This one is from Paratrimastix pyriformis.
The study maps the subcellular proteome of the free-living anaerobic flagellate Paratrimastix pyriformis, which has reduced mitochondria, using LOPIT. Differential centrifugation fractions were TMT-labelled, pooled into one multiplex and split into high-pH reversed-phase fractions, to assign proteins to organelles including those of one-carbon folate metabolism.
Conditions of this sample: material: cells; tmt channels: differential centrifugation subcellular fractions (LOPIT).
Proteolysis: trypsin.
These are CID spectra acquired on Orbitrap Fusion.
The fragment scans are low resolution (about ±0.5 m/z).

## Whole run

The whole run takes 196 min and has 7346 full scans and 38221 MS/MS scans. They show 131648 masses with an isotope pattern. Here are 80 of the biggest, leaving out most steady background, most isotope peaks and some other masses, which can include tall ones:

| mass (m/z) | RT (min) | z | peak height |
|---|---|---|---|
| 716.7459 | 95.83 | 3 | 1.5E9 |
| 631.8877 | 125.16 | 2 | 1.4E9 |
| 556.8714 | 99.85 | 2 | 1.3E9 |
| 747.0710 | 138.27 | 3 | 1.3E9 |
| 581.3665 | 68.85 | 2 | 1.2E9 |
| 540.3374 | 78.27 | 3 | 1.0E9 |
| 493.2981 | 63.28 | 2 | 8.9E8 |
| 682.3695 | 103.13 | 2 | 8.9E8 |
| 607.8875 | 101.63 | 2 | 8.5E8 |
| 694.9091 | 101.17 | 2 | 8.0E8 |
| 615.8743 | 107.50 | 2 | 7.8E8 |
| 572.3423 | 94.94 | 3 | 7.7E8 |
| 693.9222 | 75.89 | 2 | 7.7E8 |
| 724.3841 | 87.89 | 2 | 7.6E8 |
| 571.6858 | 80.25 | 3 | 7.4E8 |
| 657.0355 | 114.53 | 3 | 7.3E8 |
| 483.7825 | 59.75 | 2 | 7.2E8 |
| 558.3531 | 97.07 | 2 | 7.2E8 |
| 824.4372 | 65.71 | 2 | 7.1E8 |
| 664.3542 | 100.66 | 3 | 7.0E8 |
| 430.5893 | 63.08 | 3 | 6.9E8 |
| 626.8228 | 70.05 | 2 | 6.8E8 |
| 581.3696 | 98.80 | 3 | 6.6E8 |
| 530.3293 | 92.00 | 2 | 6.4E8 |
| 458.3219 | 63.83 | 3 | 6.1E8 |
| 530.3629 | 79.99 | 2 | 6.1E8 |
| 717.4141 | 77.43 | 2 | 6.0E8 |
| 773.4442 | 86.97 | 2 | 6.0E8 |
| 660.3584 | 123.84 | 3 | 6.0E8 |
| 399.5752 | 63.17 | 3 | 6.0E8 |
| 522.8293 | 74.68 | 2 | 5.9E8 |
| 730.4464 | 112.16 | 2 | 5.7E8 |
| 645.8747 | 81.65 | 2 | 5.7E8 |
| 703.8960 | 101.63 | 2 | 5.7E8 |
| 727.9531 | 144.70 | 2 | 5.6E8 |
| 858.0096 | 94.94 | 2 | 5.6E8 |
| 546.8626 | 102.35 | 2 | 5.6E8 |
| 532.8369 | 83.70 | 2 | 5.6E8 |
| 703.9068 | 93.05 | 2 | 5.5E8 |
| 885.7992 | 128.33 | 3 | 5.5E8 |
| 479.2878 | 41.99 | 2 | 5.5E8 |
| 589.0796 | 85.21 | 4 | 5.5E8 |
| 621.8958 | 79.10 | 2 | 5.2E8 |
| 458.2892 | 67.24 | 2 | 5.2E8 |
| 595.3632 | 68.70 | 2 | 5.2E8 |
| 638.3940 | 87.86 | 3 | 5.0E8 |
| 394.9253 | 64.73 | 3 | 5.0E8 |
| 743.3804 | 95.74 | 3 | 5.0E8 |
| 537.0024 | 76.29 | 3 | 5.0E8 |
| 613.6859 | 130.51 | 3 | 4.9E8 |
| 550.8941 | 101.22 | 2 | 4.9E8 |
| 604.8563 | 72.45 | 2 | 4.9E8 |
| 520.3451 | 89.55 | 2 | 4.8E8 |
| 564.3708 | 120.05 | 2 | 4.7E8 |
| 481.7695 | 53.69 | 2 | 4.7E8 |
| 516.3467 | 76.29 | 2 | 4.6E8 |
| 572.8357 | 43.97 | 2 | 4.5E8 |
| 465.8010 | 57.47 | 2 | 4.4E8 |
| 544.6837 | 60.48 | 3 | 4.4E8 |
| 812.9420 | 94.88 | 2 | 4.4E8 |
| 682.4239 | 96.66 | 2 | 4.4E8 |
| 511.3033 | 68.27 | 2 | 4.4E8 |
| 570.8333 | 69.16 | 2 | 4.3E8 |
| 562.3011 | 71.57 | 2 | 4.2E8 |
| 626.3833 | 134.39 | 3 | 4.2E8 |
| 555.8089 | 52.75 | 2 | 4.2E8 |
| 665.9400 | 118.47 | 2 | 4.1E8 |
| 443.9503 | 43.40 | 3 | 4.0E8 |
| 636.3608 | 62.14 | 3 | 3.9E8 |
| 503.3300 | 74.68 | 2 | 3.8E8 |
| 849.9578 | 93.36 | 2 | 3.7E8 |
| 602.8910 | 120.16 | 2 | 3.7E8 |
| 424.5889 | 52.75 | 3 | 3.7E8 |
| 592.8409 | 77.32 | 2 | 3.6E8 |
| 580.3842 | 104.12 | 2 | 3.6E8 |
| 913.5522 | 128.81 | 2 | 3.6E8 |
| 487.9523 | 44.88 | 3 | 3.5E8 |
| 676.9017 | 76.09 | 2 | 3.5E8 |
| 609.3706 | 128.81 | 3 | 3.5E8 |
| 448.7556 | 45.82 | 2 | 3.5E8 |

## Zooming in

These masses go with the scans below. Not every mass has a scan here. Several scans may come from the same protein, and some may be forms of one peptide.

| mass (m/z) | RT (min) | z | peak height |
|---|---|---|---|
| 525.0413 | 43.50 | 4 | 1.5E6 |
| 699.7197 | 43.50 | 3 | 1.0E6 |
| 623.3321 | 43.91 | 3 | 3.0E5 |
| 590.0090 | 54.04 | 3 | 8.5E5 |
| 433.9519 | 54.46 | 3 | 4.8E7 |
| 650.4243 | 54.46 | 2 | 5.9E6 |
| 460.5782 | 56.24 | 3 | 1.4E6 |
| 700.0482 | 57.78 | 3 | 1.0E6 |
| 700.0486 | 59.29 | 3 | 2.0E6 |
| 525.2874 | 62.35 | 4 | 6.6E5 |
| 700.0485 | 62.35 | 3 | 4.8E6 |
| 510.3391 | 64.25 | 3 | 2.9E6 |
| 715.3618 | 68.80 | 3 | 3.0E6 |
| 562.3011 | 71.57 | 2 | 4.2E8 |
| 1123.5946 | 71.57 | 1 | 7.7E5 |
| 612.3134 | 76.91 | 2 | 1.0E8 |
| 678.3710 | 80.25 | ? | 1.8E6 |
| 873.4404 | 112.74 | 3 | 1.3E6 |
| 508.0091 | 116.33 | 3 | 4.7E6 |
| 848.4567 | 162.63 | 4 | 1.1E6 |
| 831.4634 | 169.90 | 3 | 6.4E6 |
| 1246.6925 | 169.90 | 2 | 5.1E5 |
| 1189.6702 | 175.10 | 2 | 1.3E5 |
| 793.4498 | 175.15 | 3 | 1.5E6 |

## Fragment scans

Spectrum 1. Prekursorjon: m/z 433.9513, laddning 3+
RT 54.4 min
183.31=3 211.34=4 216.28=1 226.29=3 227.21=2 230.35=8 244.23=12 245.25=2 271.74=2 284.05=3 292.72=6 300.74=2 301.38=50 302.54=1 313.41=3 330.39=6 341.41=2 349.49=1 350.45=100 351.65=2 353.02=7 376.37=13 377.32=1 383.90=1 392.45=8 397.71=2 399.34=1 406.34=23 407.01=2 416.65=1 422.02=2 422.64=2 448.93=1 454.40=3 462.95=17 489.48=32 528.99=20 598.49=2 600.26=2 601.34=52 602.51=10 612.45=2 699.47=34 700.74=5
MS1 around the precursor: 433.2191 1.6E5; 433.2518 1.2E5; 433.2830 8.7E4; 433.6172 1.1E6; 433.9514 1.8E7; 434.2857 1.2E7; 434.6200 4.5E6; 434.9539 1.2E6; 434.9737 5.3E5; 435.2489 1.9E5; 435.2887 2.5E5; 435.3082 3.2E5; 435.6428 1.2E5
Ranked matches:
1. NEK[+229.1629]PILK[+229.1629] (confidence 98%)
Source protein: 60S ribosomal protein L8-3 (PAPYR_2809, A0ABQ8UP62)
Peaks accounted for:
mz,ion
376.37,y1
489.48,y2
699.47,y4
350.45,y4²⁺
528.99,y5²⁺
244.23,b2
601.34,b3
301.38,b3²⁺
406.34,b5²⁺
462.95,b6²⁺
226.29,b2-H2O
377.32,y1 13C

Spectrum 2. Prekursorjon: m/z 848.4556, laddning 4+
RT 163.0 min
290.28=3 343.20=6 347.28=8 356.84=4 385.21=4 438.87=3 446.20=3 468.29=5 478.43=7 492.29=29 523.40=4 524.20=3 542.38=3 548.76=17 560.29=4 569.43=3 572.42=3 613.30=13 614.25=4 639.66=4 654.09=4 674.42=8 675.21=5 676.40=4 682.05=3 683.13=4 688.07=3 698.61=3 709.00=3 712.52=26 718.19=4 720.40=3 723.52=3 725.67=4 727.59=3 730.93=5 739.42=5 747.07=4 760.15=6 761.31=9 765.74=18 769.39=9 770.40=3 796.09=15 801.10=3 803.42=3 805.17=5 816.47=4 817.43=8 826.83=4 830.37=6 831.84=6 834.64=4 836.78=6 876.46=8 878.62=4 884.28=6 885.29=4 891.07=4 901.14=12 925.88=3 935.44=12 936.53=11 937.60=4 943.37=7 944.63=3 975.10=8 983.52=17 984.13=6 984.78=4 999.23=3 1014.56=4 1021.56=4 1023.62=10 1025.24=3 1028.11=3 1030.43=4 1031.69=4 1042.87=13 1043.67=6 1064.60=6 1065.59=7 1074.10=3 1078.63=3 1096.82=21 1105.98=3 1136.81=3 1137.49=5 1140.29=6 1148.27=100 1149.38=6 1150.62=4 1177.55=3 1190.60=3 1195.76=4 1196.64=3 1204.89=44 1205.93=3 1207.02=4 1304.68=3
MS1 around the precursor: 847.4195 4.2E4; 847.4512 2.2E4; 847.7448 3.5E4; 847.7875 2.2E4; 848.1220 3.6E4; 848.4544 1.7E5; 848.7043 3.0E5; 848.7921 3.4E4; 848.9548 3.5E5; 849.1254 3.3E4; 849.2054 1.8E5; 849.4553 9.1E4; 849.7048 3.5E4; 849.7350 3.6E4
Ranked matches:
1. [+229.1629]-AQLAVGN[+0.9840]VLPIGNLPEGTIIC[+57.0215]NVEQNVGDR (confidence 95%)
Source protein: 60S ribosomal protein L8-3 (PAPYR_2809, A0ABQ8UP62)
Peaks accounted for:
mz,ion
290.28,y2
347.28,y3
446.20,y4
560.29,y5
817.43,y7
1190.60,y10
901.14,y16²⁺
1042.87,y19²⁺
1148.27,y21²⁺
1204.89,y22²⁺
613.30,b4
712.52,b5
769.39,b6
983.52,b8
492.29,b8²⁺
1096.82,b9
796.09,b14²⁺
614.25,b4 13C
770.40,b6 13C

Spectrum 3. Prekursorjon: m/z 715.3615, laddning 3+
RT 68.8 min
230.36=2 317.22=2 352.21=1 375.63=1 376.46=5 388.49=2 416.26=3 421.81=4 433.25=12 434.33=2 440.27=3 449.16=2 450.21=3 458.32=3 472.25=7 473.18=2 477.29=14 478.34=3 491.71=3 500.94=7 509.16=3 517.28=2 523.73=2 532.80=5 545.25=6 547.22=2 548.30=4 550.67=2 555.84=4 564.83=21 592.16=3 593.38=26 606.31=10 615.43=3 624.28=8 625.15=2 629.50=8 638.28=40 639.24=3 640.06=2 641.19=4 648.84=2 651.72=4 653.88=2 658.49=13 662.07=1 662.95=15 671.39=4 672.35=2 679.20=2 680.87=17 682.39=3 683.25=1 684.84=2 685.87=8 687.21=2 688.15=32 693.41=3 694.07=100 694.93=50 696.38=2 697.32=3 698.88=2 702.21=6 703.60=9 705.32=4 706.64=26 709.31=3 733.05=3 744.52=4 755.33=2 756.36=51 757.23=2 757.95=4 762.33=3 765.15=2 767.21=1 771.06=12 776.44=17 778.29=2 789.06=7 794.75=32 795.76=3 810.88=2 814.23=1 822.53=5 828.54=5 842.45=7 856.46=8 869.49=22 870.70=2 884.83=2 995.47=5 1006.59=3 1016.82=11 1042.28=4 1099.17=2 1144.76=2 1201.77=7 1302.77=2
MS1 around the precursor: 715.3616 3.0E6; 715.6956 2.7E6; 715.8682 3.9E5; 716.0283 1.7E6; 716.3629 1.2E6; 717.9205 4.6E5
Ranked matches:
1. [+229.1629]-AAEGM[+15.9949]HTGQFIYC[+57.0215]GK[+229.1629] (confidence 99%)
Source protein: 60S ribosomal protein L8-3 (PAPYR_2809, A0ABQ8UP62)
Peaks accounted for:
mz,ion
433.25,y2
593.38,y3
756.36,y4
869.49,y5
1016.82,y6
1201.77,y8
822.53,y12²⁺
705.32,b5
842.45,b6
472.25,b7²⁺
500.94,b8²⁺
564.83,b9²⁺
638.28,b10²⁺
776.44,b12²⁺
856.46,b13²⁺
416.26,y2-NH3
629.50,b10-H2O²⁺
685.87,b11-H2O²⁺
434.33,y2 13C
757.23,y4 13C

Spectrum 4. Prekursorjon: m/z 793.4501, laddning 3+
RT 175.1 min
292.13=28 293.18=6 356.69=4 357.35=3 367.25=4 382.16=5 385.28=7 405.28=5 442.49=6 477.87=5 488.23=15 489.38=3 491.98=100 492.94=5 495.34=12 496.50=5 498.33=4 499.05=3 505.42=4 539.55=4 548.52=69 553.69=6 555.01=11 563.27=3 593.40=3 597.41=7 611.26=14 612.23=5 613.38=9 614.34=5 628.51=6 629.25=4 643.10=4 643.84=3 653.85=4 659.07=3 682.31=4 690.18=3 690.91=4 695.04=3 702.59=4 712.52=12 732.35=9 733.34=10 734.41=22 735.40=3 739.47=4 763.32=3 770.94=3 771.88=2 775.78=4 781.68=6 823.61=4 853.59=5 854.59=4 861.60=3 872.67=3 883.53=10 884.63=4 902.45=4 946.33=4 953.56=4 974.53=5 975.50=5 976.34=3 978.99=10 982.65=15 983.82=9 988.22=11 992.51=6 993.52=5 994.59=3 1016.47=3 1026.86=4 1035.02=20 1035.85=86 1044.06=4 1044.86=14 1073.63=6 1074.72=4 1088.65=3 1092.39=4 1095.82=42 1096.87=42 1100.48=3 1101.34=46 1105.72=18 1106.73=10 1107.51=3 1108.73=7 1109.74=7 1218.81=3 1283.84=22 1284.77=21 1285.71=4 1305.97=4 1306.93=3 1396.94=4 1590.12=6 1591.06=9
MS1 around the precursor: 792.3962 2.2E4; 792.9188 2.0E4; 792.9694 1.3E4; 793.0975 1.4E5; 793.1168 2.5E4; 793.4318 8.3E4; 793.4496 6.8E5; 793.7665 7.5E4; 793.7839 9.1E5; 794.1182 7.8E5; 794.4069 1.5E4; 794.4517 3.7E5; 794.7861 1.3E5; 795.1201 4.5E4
Compared with scan 2, the neutral mass is about 1012.46 Da lighter. The peaks in common include that scan's b4, b5 and b8²⁺.
Ranked matches:
1. [+229.1629]-AQLAVGNVLPIGNLPEGTIIC[+57.0215] (confidence 90%)
Source protein: 60S ribosomal protein L8-3 (PAPYR_2809, A0ABQ8UP62)
Peaks accounted for:
mz,ion
292.13,y2
405.28,y3
563.27,y5
902.45,y8
1016.47,y9
1073.63,y10
1283.84,y12
1396.94,y13
613.38,b4
712.52,b5
883.53,b7
982.65,b8
491.98,b8²⁺
1095.82,b9
548.52,b9²⁺
1305.97,b11
1590.12,b14
488.23,y4-H2O
1035.02,b19-H2O²⁺
489.38,y4-H2O 13C
884.63,b7 13C
983.82,b8 13C
1074.72,y10 13C
1284.77,y12 13C
1306.93,b11 13C

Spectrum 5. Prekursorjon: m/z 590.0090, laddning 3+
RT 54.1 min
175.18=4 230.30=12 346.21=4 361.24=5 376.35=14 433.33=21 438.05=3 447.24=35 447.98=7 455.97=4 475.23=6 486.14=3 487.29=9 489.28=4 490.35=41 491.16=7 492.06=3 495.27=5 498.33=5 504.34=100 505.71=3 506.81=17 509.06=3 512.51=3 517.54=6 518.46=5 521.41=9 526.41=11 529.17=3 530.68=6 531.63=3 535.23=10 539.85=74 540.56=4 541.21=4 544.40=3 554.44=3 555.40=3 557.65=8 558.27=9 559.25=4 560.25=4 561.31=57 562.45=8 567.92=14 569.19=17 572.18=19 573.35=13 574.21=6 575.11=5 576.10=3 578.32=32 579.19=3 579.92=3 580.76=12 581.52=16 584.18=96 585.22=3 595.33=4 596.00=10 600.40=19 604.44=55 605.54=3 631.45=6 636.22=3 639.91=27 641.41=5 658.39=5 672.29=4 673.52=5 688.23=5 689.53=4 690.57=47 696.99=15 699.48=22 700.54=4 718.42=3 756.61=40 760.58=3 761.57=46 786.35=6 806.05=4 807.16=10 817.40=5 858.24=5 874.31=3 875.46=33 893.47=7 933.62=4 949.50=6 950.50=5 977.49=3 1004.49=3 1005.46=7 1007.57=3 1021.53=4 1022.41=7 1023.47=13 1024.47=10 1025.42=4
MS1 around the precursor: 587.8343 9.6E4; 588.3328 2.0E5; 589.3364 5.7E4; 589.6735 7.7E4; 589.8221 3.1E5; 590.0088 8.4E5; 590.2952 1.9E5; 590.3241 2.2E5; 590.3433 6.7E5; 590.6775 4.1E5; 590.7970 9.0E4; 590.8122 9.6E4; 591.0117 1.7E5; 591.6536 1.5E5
Ranked matches:
1. [+229.1629]-SAVIVGHNAEANK[+229.1629] (confidence 99%)
Source protein: 60S ribosomal protein L8-3 (PAPYR_2809, A0ABQ8UP62)
Peaks accounted for:
mz,ion
376.35,y1
490.35,y2
561.31,y3
690.57,y4
761.57,y5
875.46,y6
506.81,y7²⁺
535.23,y8²⁺
641.41,y10²⁺
487.29,b3
600.40,b4
699.48,b5
756.61,b6
893.47,b7
447.24,b7²⁺
1007.57,b8
504.34,b8²⁺
539.85,b9²⁺
604.44,b10²⁺
639.91,b11²⁺
696.99,b12²⁺
544.40,y3-NH3
526.41,y8-H2O²⁺
584.18,p-H2O³⁺
491.16,y2 13C
562.45,y3 13C
700.54,b5 13C

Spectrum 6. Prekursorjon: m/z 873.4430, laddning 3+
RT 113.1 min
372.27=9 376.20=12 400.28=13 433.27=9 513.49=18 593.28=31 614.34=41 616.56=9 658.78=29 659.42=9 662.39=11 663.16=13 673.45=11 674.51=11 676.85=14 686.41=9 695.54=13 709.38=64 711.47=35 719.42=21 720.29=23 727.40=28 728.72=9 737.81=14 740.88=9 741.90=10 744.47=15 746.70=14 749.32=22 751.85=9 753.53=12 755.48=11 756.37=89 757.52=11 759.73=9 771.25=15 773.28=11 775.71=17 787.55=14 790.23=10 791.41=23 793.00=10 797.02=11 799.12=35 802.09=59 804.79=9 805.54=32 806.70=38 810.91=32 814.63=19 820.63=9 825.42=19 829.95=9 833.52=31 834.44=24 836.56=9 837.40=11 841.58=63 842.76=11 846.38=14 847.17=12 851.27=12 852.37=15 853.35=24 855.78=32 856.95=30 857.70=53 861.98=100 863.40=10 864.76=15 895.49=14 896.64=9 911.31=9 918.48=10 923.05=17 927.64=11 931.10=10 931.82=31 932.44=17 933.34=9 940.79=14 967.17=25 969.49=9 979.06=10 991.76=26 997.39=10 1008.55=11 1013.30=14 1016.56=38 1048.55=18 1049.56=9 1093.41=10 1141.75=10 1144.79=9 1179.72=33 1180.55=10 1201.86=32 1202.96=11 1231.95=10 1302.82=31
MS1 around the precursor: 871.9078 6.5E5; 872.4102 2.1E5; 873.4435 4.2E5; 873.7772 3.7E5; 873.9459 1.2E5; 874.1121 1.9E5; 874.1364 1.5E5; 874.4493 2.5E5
Against scan 3, the neutral mass is about 474.24 Da heavier. Shared peaks include that scan's y2, y3, y4, y6 and y8. Shifted by that mass, divided by the ion's charge: scan 3's b5 to 1179.72 (b9 here), b7²⁺ to 709.38 (b11²⁺ here), b9²⁺ to 802.09 (b13²⁺ here).
Ranked matches:
1. [+229.1629]-ETFLAAEGMHTGQFIYC[+57.0215]GK[+229.1629] (confidence 99%)
Source protein: 60S ribosomal protein L8-3 (PAPYR_2809, A0ABQ8UP62)
Peaks accounted for:
mz,ion
376.20,y1
433.27,y2
593.28,y3
756.37,y4
1016.56,y6
1144.79,y7
1201.86,y8
1302.82,y9
814.63,y12²⁺
991.76,b7
1048.55,b8
1179.72,b9
709.38,b11²⁺
802.09,b13²⁺
757.52,y4 13C
1049.56,b8 13C
1180.55,b9 13C
1202.96,y8 13C

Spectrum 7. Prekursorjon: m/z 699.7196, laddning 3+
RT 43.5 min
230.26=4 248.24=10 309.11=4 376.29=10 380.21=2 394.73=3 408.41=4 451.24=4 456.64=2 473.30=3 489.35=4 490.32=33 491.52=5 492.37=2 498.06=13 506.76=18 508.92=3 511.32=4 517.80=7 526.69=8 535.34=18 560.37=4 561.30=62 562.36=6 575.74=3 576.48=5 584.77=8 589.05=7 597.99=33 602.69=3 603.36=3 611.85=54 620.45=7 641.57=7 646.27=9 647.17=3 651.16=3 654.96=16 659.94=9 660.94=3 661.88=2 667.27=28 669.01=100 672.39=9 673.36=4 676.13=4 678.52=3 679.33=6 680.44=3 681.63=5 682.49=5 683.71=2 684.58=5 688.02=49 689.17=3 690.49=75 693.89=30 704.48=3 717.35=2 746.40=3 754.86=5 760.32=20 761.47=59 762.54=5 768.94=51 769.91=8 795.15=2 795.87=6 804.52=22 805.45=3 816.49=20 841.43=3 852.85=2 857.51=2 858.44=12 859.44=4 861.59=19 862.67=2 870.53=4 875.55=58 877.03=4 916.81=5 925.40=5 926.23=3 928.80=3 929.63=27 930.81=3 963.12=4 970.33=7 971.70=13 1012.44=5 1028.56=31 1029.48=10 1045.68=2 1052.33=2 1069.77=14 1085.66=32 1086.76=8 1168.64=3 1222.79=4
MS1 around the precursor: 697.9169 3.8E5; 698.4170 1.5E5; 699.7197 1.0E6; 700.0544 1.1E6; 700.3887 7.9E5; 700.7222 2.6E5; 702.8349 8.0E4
Compared with scan 5, the neutral mass is about 329.13 Da heavier. Shared peaks include scan 5's y2, y3, y4, y5, y6, y7²⁺, y8²⁺ and y10²⁺. Moved by the same mass: scan 5's b3 to 816.49 (b7 here), b4 to 929.63 (b8 here), b5 to 1028.56 (b9 here), b6 to 1085.66 (b10 here), b7 to 1222.79 (b11 here).
Ranked matches:
1. [+229.1629]-ASGNSAVIVGHNAEANK[+229.1629] (confidence 99%)
Source protein: 60S ribosomal protein L8-3 (PAPYR_2809, A0ABQ8UP62)
Peaks accounted for:
mz,ion
376.29,y1
490.32,y2
561.30,y3
690.49,y4
761.47,y5
875.55,y6
506.76,y7²⁺
535.34,y8²⁺
1168.64,y9
584.77,y9²⁺
641.57,y10²⁺
646.27,b5
717.35,b6
816.49,b7
929.63,b8
1028.56,b9
1085.66,b10
1222.79,b11
611.85,b11²⁺
669.01,b12²⁺
704.48,b13²⁺
768.94,b14²⁺
804.52,b15²⁺
861.59,b16²⁺
473.30,y2-NH3
672.39,y4-H2O
857.51,y6-H2O
858.44,y6-NH3
659.94,b12-H2O²⁺
693.89,p-H2O³⁺
491.52,y2 13C
562.36,y3 13C
647.17,b5 13C
673.36,y4-H2O 13C
762.54,y5 13C
859.44,y6-NH3 13C
930.81,b8 13C
1029.48,b9 13C
1086.76,b10 13C

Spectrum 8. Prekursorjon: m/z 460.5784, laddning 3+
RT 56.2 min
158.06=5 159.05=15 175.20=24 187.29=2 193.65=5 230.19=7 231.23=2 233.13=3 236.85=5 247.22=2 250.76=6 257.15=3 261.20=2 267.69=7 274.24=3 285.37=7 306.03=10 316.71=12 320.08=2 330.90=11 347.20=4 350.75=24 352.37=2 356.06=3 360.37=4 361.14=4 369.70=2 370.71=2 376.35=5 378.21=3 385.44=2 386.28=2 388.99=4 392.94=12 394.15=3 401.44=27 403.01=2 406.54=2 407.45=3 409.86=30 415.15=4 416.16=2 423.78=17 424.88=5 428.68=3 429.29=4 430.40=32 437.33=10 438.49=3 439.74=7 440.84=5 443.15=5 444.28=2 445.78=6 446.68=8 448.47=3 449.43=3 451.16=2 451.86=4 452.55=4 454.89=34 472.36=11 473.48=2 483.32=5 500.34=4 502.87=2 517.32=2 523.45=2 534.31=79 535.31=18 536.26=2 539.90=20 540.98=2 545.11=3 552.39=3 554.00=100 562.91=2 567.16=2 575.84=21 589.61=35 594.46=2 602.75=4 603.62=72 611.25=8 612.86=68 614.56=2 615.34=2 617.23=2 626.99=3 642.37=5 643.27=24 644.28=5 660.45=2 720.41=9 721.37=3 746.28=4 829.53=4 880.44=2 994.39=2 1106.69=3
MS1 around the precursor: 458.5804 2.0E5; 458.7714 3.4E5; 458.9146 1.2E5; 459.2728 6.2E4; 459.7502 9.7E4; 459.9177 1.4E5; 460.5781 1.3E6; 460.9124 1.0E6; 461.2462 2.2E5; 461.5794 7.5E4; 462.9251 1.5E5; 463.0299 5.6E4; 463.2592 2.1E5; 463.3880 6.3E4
Ranked matches:
1. [+229.1629]-RNC[+57.0215]WPYVR (confidence 99%)
Source protein: 60S ribosomal protein L8-3 (PAPYR_2809, A0ABQ8UP62)
Peaks accounted for:
mz,ion
175.20,y1
274.24,y2
437.33,y3
534.31,y4
267.69,y4²⁺
720.41,y5
880.44,y6
994.39,y7
386.28,b1
500.34,b2
660.45,b3
330.90,b3²⁺
423.78,b4²⁺
1106.69,b6
554.00,b6²⁺
603.62,b7²⁺
642.37,b3-H2O
643.27,b3-NH3
472.36,b5²⁺ or a2
454.89,p-H2O³⁺
159.05,immonium W
438.49,y3 13C
535.31,y4 13C
644.28,b3-NH3 13C
721.37,y5 13C

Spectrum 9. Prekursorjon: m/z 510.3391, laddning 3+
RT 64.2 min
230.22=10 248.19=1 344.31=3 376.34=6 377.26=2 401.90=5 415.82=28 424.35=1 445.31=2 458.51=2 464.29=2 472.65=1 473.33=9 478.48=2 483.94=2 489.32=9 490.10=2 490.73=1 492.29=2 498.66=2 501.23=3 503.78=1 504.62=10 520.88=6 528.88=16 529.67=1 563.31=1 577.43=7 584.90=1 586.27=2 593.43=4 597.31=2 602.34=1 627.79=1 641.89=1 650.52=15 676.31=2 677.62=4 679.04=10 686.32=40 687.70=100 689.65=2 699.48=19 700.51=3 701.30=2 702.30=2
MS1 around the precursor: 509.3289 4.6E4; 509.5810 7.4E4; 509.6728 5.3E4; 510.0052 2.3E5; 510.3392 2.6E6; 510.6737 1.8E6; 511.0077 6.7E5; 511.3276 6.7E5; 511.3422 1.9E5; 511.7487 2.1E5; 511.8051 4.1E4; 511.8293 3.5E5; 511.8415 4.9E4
Compared with scan 1, this peptide measures about 229.16 Da heavier. Recurring here: scan 1's y1, y2, y4 and y5²⁺. Moved by the same mass, divided by the ion's charge: that scan's b2 to 473.33, b3²⁺ to 415.82, b5²⁺ to 520.88, b6²⁺ to 577.43.
Ranked matches:
1. [+229.1629]-NEK[+229.1629]PILK[+229.1629] (confidence 70%)
2. [+229.1629]-NEK[+229.1629]PIIK[+229.1629] (confidence 25%)
Source protein: 60S ribosomal protein L8-3 (PAPYR_2809, A0ABQ8UP62)
Peaks accounted for (top candidate):
mz,ion
376.34,y1
489.32,y2
699.48,y4
528.88,y5²⁺
593.43,y6²⁺
344.31,b1
473.33,b2
415.82,b3²⁺
464.29,b4²⁺
520.88,b5²⁺
577.43,b6²⁺
504.62,p-H2O³⁺
377.26,y1 13C
700.51,y4 13C

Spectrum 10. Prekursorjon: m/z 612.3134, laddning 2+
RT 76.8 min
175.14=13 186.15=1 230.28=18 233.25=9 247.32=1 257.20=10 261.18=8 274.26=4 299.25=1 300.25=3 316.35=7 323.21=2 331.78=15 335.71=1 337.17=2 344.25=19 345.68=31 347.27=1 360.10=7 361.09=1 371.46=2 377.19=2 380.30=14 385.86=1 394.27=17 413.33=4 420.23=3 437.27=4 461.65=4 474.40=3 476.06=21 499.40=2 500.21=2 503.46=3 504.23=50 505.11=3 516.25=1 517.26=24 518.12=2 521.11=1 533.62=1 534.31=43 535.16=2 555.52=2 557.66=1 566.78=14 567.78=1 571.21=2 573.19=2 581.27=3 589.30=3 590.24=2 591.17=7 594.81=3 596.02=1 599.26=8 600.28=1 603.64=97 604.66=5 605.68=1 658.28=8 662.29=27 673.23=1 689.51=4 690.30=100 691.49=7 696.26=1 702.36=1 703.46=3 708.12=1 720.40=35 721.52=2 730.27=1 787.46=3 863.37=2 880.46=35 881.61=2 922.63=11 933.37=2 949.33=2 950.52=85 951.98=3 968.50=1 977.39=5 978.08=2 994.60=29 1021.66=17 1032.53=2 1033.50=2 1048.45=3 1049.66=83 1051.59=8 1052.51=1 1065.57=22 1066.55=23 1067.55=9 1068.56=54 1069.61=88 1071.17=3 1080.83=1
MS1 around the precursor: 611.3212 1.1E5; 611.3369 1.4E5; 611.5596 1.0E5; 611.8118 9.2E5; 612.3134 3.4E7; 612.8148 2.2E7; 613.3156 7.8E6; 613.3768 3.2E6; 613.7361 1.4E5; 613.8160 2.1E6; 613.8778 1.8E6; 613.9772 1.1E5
Relative to scan 8, this peptide measures about 156.10 Da lighter. Shared peaks include that scan's y1, y2, y3, y4, y5 and y6. Moved by the same mass: scan 8's b2 to 344.25 (b1 here), b3 to 504.23 (b2 here), b6 to 950.52 (b5 here).
Ranked matches:
1. [+229.1629]-NC[+57.0215]WPYVR (confidence 99%)
Source protein: 60S ribosomal protein L8-3 (PAPYR_2809, A0ABQ8UP62)
Peaks accounted for:
mz,ion
175.14,y1
274.26,y2
437.27,y3
534.31,y4
720.40,y5
880.46,y6
344.25,b1
504.23,b2
690.30,b3
787.46,b4
950.52,b5
1049.66,b6
257.20,y2-NH3
420.23,y3-NH3
517.26,y4-NH3
703.46,y5-NH3
933.37,b5-NH3
1032.53,b6-NH3
316.35,a1
662.29,a3
603.64,p-H2O²⁺
505.11,b2 13C
518.12,y4-NH3 13C
535.16,y4 13C
691.49,b3 13C
721.52,y5 13C
881.61,y6 13C
1033.50,b6-NH3 13C

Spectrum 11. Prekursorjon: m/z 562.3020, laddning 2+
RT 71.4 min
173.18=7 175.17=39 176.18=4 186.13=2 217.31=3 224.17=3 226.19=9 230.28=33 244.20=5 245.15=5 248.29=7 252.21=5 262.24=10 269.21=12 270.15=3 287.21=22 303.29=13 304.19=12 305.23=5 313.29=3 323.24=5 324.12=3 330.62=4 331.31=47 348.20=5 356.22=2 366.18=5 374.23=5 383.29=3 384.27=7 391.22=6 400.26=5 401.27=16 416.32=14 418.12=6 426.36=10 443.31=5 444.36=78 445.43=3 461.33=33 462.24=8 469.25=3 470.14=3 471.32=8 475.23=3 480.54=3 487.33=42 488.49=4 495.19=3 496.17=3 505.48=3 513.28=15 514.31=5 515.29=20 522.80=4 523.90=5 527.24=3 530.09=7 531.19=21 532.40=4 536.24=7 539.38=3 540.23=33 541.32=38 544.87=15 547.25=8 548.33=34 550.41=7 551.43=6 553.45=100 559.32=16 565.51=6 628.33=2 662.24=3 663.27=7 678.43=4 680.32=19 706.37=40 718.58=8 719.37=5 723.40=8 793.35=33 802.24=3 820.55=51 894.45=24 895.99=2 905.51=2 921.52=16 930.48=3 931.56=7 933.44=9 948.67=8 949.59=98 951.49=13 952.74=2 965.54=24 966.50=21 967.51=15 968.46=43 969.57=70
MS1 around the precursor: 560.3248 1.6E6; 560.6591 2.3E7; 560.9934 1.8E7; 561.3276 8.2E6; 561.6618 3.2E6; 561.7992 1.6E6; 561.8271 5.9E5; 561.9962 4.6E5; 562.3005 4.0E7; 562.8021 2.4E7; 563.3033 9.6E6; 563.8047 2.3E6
Ranked matches:
1. [+229.1629]-TLDFNER (confidence 99%)
Source protein: 60S ribosomal protein L8-3 (PAPYR_2809, A0ABQ8UP62)
Peaks accounted for:
mz,ion
175.17,y1
418.12,y3
680.32,y5
793.35,y6
331.31,b1
444.36,b2
559.32,b3
706.37,b4
820.55,b5
949.59,b6
287.21,y2-NH3
400.26,y3-H2O
401.27,y3-NH3
547.25,y4-H2O
662.24,y5-H2O
426.36,b2-H2O
541.32,b3-H2O
931.56,b6-H2O
303.29,a1
416.32,a2
531.19,a3
921.52,a6
553.45,p-H2O²⁺
445.43,b2 13C

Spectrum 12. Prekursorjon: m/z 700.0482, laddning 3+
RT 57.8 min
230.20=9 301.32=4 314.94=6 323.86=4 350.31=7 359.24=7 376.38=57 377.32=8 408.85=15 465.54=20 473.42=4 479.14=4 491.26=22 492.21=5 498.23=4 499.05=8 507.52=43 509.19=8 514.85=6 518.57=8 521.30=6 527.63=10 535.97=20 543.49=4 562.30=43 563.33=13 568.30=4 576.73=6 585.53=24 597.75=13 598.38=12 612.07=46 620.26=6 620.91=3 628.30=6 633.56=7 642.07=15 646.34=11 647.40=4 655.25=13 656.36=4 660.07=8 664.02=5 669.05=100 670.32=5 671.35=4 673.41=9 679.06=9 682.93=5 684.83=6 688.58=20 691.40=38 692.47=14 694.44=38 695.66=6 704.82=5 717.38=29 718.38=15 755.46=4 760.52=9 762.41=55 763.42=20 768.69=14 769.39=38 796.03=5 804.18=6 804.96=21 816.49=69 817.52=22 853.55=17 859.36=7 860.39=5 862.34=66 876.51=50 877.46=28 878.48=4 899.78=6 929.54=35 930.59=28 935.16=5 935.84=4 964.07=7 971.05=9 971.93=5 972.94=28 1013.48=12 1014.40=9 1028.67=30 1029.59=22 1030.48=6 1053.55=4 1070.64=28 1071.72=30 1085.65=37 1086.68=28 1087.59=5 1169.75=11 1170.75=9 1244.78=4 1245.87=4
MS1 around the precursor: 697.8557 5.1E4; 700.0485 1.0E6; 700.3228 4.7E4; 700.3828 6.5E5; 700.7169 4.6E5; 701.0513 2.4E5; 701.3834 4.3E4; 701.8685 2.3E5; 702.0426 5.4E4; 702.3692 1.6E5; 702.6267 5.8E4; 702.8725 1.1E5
Compared with scan 7, the neutral mass is about 0.99 Da heavier. Shared peaks include that scan's b7, b8, b9, b10, b11²⁺, b12²⁺, b14²⁺ and y1.
Ranked matches:
1. [+229.1629]-ASGNSAVIVGHNAEAN[+0.9840]K[+229.1629] (confidence 99%)
Source protein: 60S ribosomal protein L8-3 (PAPYR_2809, A0ABQ8UP62)
Peaks accounted for:
mz,ion
376.38,y1
491.26,y2
562.30,y3
691.40,y4
762.41,y5
876.51,y6
1013.48,y7
507.52,y7²⁺
1070.64,y8
535.97,y8²⁺
1169.75,y9
585.53,y9²⁺
642.07,y10²⁺
301.32,b1
646.34,b5
717.38,b6
816.49,b7
929.54,b8
465.54,b8²⁺
1028.67,b9
514.85,b9²⁺
1085.65,b10
543.49,b10²⁺
612.07,b11²⁺
669.05,b12²⁺
769.39,b14²⁺
862.34,b16²⁺
673.41,y4-H2O
1053.55,y8-NH3
694.44,p-H2O³⁺
377.32,y1 13C
492.21,y2 13C
563.33,y3 13C
647.40,b5 13C
692.47,y4 13C
718.38,b6 13C
763.42,y5 13C
817.52,b7 13C
877.46,y6 13C
1014.40,y7 13C
1029.59,b9 13C
1086.68,b10 13C
1170.75,y9 13C

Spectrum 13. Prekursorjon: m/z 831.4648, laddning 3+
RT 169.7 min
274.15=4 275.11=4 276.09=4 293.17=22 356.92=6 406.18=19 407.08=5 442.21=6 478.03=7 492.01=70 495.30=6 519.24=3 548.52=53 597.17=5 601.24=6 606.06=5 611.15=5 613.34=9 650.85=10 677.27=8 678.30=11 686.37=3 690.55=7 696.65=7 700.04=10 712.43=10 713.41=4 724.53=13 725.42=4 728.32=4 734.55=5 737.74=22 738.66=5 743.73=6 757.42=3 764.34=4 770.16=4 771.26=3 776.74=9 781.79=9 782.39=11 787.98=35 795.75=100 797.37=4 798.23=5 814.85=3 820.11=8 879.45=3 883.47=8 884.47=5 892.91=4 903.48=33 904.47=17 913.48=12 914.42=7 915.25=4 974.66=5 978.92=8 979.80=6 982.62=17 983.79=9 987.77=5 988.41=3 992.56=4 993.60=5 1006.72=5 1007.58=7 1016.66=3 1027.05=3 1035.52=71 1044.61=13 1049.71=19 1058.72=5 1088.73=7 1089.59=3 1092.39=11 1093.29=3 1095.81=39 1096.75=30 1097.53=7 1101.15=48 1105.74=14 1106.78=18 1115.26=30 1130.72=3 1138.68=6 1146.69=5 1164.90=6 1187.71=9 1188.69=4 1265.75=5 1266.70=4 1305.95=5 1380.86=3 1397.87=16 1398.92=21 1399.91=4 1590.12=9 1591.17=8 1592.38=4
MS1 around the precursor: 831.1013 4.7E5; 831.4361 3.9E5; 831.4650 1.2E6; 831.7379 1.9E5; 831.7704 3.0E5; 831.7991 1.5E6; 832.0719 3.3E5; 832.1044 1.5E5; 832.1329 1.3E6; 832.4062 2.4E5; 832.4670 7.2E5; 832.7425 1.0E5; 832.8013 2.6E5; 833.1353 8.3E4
Relative to scan 4, this peptide measures about 114.04 Da heavier. Shared peaks include scan 4's b5, b7, b8, b8²⁺, b9, b9²⁺, b11 and b14. Moved by the same mass: that scan's y2 to 406.18 (y3 here), y3 to 519.24 (y4 here), y8 to 1016.66 (y9 here), y9 to 1130.72 (y10 here), y10 to 1187.71 (y11 here).
Ranked matches:
1. [+229.1629]-AQLAVGNVLPIGNLPEGTIIC[+57.0215]N (confidence 99%)
Source protein: 60S ribosomal protein L8-3 (PAPYR_2809, A0ABQ8UP62)
Peaks accounted for:
mz,ion
293.17,y2
406.18,y3
519.24,y4
903.48,y8
1016.66,y9
1130.72,y10
1187.71,y11
1397.87,y13
613.34,b4
712.43,b5
883.47,b7
982.62,b8
492.01,b8²⁺
1095.81,b9
548.52,b9²⁺
1305.95,b11
1590.12,b14
795.75,b14²⁺
987.77,b18²⁺
1101.15,b20²⁺
275.11,y2-H2O
1035.52,b19-H2O²⁺
407.08,y3 13C
713.41,b5 13C
884.47,b7 13C
904.47,y8 13C
983.79,b8 13C
1096.75,b9 13C
1188.69,y11 13C
1591.17,b14 13C

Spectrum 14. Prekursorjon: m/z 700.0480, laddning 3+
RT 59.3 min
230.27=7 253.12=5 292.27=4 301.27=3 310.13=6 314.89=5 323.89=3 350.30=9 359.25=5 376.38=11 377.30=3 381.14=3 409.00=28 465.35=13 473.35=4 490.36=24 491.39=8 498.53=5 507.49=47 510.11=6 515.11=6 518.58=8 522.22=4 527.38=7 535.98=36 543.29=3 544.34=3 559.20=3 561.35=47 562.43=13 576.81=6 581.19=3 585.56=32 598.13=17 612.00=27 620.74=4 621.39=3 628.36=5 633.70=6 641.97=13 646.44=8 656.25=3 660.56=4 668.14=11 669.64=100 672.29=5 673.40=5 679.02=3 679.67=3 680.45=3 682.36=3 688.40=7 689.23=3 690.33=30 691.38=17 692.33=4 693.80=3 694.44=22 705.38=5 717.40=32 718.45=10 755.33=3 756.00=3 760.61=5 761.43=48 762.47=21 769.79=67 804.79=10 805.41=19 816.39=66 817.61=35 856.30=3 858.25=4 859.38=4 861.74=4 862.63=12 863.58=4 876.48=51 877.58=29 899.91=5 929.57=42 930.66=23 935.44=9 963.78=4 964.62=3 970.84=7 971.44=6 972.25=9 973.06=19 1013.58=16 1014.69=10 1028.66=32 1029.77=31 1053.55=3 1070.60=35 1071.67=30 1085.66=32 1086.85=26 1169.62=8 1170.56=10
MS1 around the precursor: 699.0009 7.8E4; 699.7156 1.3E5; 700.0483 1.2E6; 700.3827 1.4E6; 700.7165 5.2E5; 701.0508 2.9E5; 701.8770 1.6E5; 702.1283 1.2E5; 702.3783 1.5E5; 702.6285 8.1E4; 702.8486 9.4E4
The same precursor as scan 12. A modification may sit on another residue here, which would move the fragments between the two sites. Recurring here: scan 12's y6, y7, y7²⁺, y8, y8²⁺, y9, y9²⁺ and y10²⁺.
Ranked matches:
1. [+229.1629]-ASGNSAVIVGHN[+0.9840]AEANK[+229.1629] (confidence 99%)
Source protein: 60S ribosomal protein L8-3 (PAPYR_2809, A0ABQ8UP62)
Peaks accounted for:
mz,ion
376.38,y1
490.36,y2
561.35,y3
690.33,y4
761.43,y5
876.48,y6
1013.58,y7
507.49,y7²⁺
1070.60,y8
535.98,y8²⁺
1169.62,y9
585.56,y9²⁺
641.97,y10²⁺
301.27,b1
646.44,b5
717.40,b6
816.39,b7
409.00,b7²⁺
929.57,b8
465.35,b8²⁺
1028.66,b9
1085.66,b10
612.00,b11²⁺
669.64,b12²⁺
805.41,b15²⁺
473.35,y2-NH3
544.34,y3-NH3
673.40,y4-NH3
1053.55,y8-NH3
628.36,b5-H2O
694.44,p-H2O³⁺
377.30,y1 13C
491.39,y2 13C
562.43,y3 13C
718.45,b6 13C
762.47,y5 13C
877.58,y6 13C
930.66,b8 13C
1014.69,y7 13C
1071.67,y8 13C
1086.85,b10 13C

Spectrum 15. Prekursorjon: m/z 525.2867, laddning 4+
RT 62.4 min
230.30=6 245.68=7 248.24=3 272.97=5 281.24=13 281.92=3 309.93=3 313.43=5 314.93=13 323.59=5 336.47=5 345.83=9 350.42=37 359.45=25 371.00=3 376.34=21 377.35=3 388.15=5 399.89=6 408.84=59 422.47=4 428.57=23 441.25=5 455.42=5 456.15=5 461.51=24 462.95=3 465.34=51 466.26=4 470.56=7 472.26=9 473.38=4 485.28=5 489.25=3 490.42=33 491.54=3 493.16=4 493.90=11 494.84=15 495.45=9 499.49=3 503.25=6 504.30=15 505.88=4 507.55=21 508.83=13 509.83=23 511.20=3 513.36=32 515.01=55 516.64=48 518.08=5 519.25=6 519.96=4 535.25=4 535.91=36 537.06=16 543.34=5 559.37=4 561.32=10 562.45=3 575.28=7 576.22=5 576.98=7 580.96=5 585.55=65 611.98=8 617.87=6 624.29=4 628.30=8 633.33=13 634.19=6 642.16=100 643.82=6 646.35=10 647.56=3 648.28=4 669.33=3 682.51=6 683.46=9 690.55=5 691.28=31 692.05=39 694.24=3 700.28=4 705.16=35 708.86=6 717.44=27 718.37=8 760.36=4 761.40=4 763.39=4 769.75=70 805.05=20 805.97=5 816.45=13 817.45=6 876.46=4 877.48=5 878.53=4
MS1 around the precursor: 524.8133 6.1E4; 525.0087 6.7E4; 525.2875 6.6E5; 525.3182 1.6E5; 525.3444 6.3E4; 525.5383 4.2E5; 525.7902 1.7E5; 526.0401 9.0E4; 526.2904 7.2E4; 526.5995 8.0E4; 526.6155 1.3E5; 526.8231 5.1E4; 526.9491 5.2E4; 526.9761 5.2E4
Same neutral mass as scan 14, in a different charge state, but 3 min later. The peaks in common include scan 14's y2, y3, y4, y6, y7²⁺, y8²⁺, y9²⁺ and y10²⁺.
Ranked matches:
1. [+229.1629]-ASGNSAVIVGHN[+0.9840]AEANK[+229.1629] (confidence 98%)
Source protein: 60S ribosomal protein L8-3 (PAPYR_2809, A0ABQ8UP62)
Peaks accounted for:
mz,ion
376.34,y1
490.42,y2
561.32,y3
281.24,y3²⁺
690.55,y4
345.83,y4²⁺
876.46,y6
507.55,y7²⁺
535.91,y8²⁺
585.55,y9²⁺
642.16,y10²⁺
428.57,y10³⁺
691.28,y11²⁺
461.51,y11³⁺
559.37,b4
646.35,b5
717.44,b6
816.45,b7
465.34,b8²⁺
515.01,b9²⁺
705.16,b13²⁺
769.75,b14²⁺
805.05,b15²⁺
359.45,b6²⁺ or y1-NH3
377.35,y1 13C
491.54,y2 13C
562.45,y3 13C
718.37,b6 13C
817.45,b7 13C

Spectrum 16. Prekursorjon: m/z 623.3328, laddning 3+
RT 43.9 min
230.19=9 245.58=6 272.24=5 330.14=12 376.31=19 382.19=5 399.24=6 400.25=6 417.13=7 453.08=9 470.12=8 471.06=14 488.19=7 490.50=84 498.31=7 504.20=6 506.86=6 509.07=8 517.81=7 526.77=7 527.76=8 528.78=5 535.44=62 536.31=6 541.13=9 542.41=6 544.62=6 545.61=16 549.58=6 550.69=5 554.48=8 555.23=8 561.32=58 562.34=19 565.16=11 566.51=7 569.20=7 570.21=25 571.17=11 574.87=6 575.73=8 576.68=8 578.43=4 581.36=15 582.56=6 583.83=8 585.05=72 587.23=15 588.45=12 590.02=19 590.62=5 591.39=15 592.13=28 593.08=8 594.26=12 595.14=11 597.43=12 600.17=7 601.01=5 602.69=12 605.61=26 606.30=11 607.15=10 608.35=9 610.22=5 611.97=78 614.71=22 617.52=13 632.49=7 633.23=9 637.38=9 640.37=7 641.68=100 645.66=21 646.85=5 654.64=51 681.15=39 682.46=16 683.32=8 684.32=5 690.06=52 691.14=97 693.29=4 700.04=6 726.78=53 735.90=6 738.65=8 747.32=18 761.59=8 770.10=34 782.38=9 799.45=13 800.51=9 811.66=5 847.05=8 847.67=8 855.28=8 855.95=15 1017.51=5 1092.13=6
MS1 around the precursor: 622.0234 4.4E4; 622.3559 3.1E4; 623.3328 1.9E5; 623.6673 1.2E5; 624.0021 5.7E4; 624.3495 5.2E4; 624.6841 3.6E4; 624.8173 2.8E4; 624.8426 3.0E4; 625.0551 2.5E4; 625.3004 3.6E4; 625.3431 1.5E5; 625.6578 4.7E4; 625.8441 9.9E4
Against scan 7, the neutral mass is about 229.16 Da lighter. Shared peaks include scan 7's y1, y2, y3, y8²⁺, y9²⁺ and y10²⁺. Moved by the same mass, divided by the ion's charge: scan 7's b5 to 417.13, b6 to 488.19, b7 to 587.23, b9 to 799.45, b12²⁺ to 554.48.
Ranked matches:
1. ASGNSAVIVGHNAEANK[+229.1629] (confidence 99%)
Source protein: 60S ribosomal protein L8-3 (PAPYR_2809, A0ABQ8UP62)
Peaks accounted for:
mz,ion
376.31,y1
490.50,y2
561.32,y3
535.44,y8²⁺
585.05,y9²⁺
641.68,y10²⁺
691.14,y11²⁺
726.78,y12²⁺
770.10,y13²⁺
855.95,y15²⁺
330.14,b4
417.13,b5
488.19,b6
587.23,b7
799.45,b9
554.48,b12²⁺
590.02,b13²⁺
654.64,b14²⁺
690.06,b15²⁺
747.32,b16²⁺
470.12,b6-H2O
471.06,b6-NH3
569.20,b7-H2O
570.21,b7-NH3
617.52,p-H2O³⁺
562.34,y3 13C
571.17,b7-NH3 13C
800.51,b9 13C

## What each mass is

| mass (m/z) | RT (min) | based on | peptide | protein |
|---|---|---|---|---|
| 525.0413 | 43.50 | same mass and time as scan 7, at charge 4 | [+229.1629]-ASGNSAVIVGHNAEANK[+229.1629] | 60S ribosomal protein L8-3 (A0ABQ8UP62) |
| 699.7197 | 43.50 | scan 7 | [+229.1629]-ASGNSAVIVGHNAEANK[+229.1629] | 60S ribosomal protein L8-3 (A0ABQ8UP62) |
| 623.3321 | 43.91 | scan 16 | ASGNSAVIVGHNAEANK[+229.1629] | 60S ribosomal protein L8-3 (A0ABQ8UP62) |
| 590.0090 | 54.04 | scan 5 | [+229.1629]-SAVIVGHNAEANK[+229.1629] | 60S ribosomal protein L8-3 (A0ABQ8UP62) |
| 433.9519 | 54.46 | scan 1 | NEK[+229.1629]PILK[+229.1629] | 60S ribosomal protein L8-3 (A0ABQ8UP62) |
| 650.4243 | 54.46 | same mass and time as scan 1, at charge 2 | NEK[+229.1629]PILK[+229.1629] | 60S ribosomal protein L8-3 (A0ABQ8UP62) |
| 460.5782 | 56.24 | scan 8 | [+229.1629]-RNC[+57.0215]WPYVR | 60S ribosomal protein L8-3 (A0ABQ8UP62) |
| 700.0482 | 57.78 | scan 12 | [+229.1629]-ASGNSAVIVGHNAEAN[+0.9840]K[+229.1629] | 60S ribosomal protein L8-3 (A0ABQ8UP62) |
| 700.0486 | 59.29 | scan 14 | [+229.1629]-ASGNSAVIVGHN[+0.9840]AEANK[+229.1629] | 60S ribosomal protein L8-3 (A0ABQ8UP62) |
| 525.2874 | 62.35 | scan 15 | [+229.1629]-ASGNSAVIVGHN[+0.9840]AEANK[+229.1629] | 60S ribosomal protein L8-3 (A0ABQ8UP62) |
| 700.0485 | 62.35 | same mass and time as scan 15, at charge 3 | [+229.1629]-ASGNSAVIVGHN[+0.9840]AEANK[+229.1629] | 60S ribosomal protein L8-3 (A0ABQ8UP62) |
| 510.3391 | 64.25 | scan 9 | [+229.1629]-NEK[+229.1629]PILK[+229.1629] (I or L uncertain) | 60S ribosomal protein L8-3 (A0ABQ8UP62) |
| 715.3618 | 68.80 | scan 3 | [+229.1629]-AAEGM[+15.9949]HTGQFIYC[+57.0215]GK[+229.1629] | 60S ribosomal protein L8-3 (A0ABQ8UP62) |
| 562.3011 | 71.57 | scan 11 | [+229.1629]-TLDFNER | 60S ribosomal protein L8-3 (A0ABQ8UP62) |
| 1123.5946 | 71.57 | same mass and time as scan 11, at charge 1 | [+229.1629]-TLDFNER | 60S ribosomal protein L8-3 (A0ABQ8UP62) |
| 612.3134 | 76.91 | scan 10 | [+229.1629]-NC[+57.0215]WPYVR | 60S ribosomal protein L8-3 (A0ABQ8UP62) |
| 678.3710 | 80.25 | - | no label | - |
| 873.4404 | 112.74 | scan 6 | [+229.1629]-ETFLAAEGMHTGQFIYC[+57.0215]GK[+229.1629] | 60S ribosomal protein L8-3 (A0ABQ8UP62) |
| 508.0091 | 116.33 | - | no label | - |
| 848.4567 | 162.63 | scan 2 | [+229.1629]-AQLAVGN[+0.9840]VLPIGNLPEGTIIC[+57.0215]NVEQNVGDR | 60S ribosomal protein L8-3 (A0ABQ8UP62) |
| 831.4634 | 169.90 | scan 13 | [+229.1629]-AQLAVGNVLPIGNLPEGTIIC[+57.0215]N | 60S ribosomal protein L8-3 (A0ABQ8UP62) |
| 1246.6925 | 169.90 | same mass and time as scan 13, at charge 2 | [+229.1629]-AQLAVGNVLPIGNLPEGTIIC[+57.0215]N | 60S ribosomal protein L8-3 (A0ABQ8UP62) |
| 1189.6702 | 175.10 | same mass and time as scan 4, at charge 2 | [+229.1629]-AQLAVGNVLPIGNLPEGTIIC[+57.0215] | 60S ribosomal protein L8-3 (A0ABQ8UP62) |
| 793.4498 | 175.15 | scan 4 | [+229.1629]-AQLAVGNVLPIGNLPEGTIIC[+57.0215] | 60S ribosomal protein L8-3 (A0ABQ8UP62) |

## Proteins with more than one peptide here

- Scans 1, 2, 3, 4, 5, 6, 7, 8, 9, 10, 11, 12, 13, 14, 15 and 16: 11 peptides of 60S ribosomal protein L8-3 (PAPYR_2809, A0ABQ8UP62). These scans cover residues 524-530, 567-585, 587-616, 622-638, 668-674 and 686-693 of its 748 residues.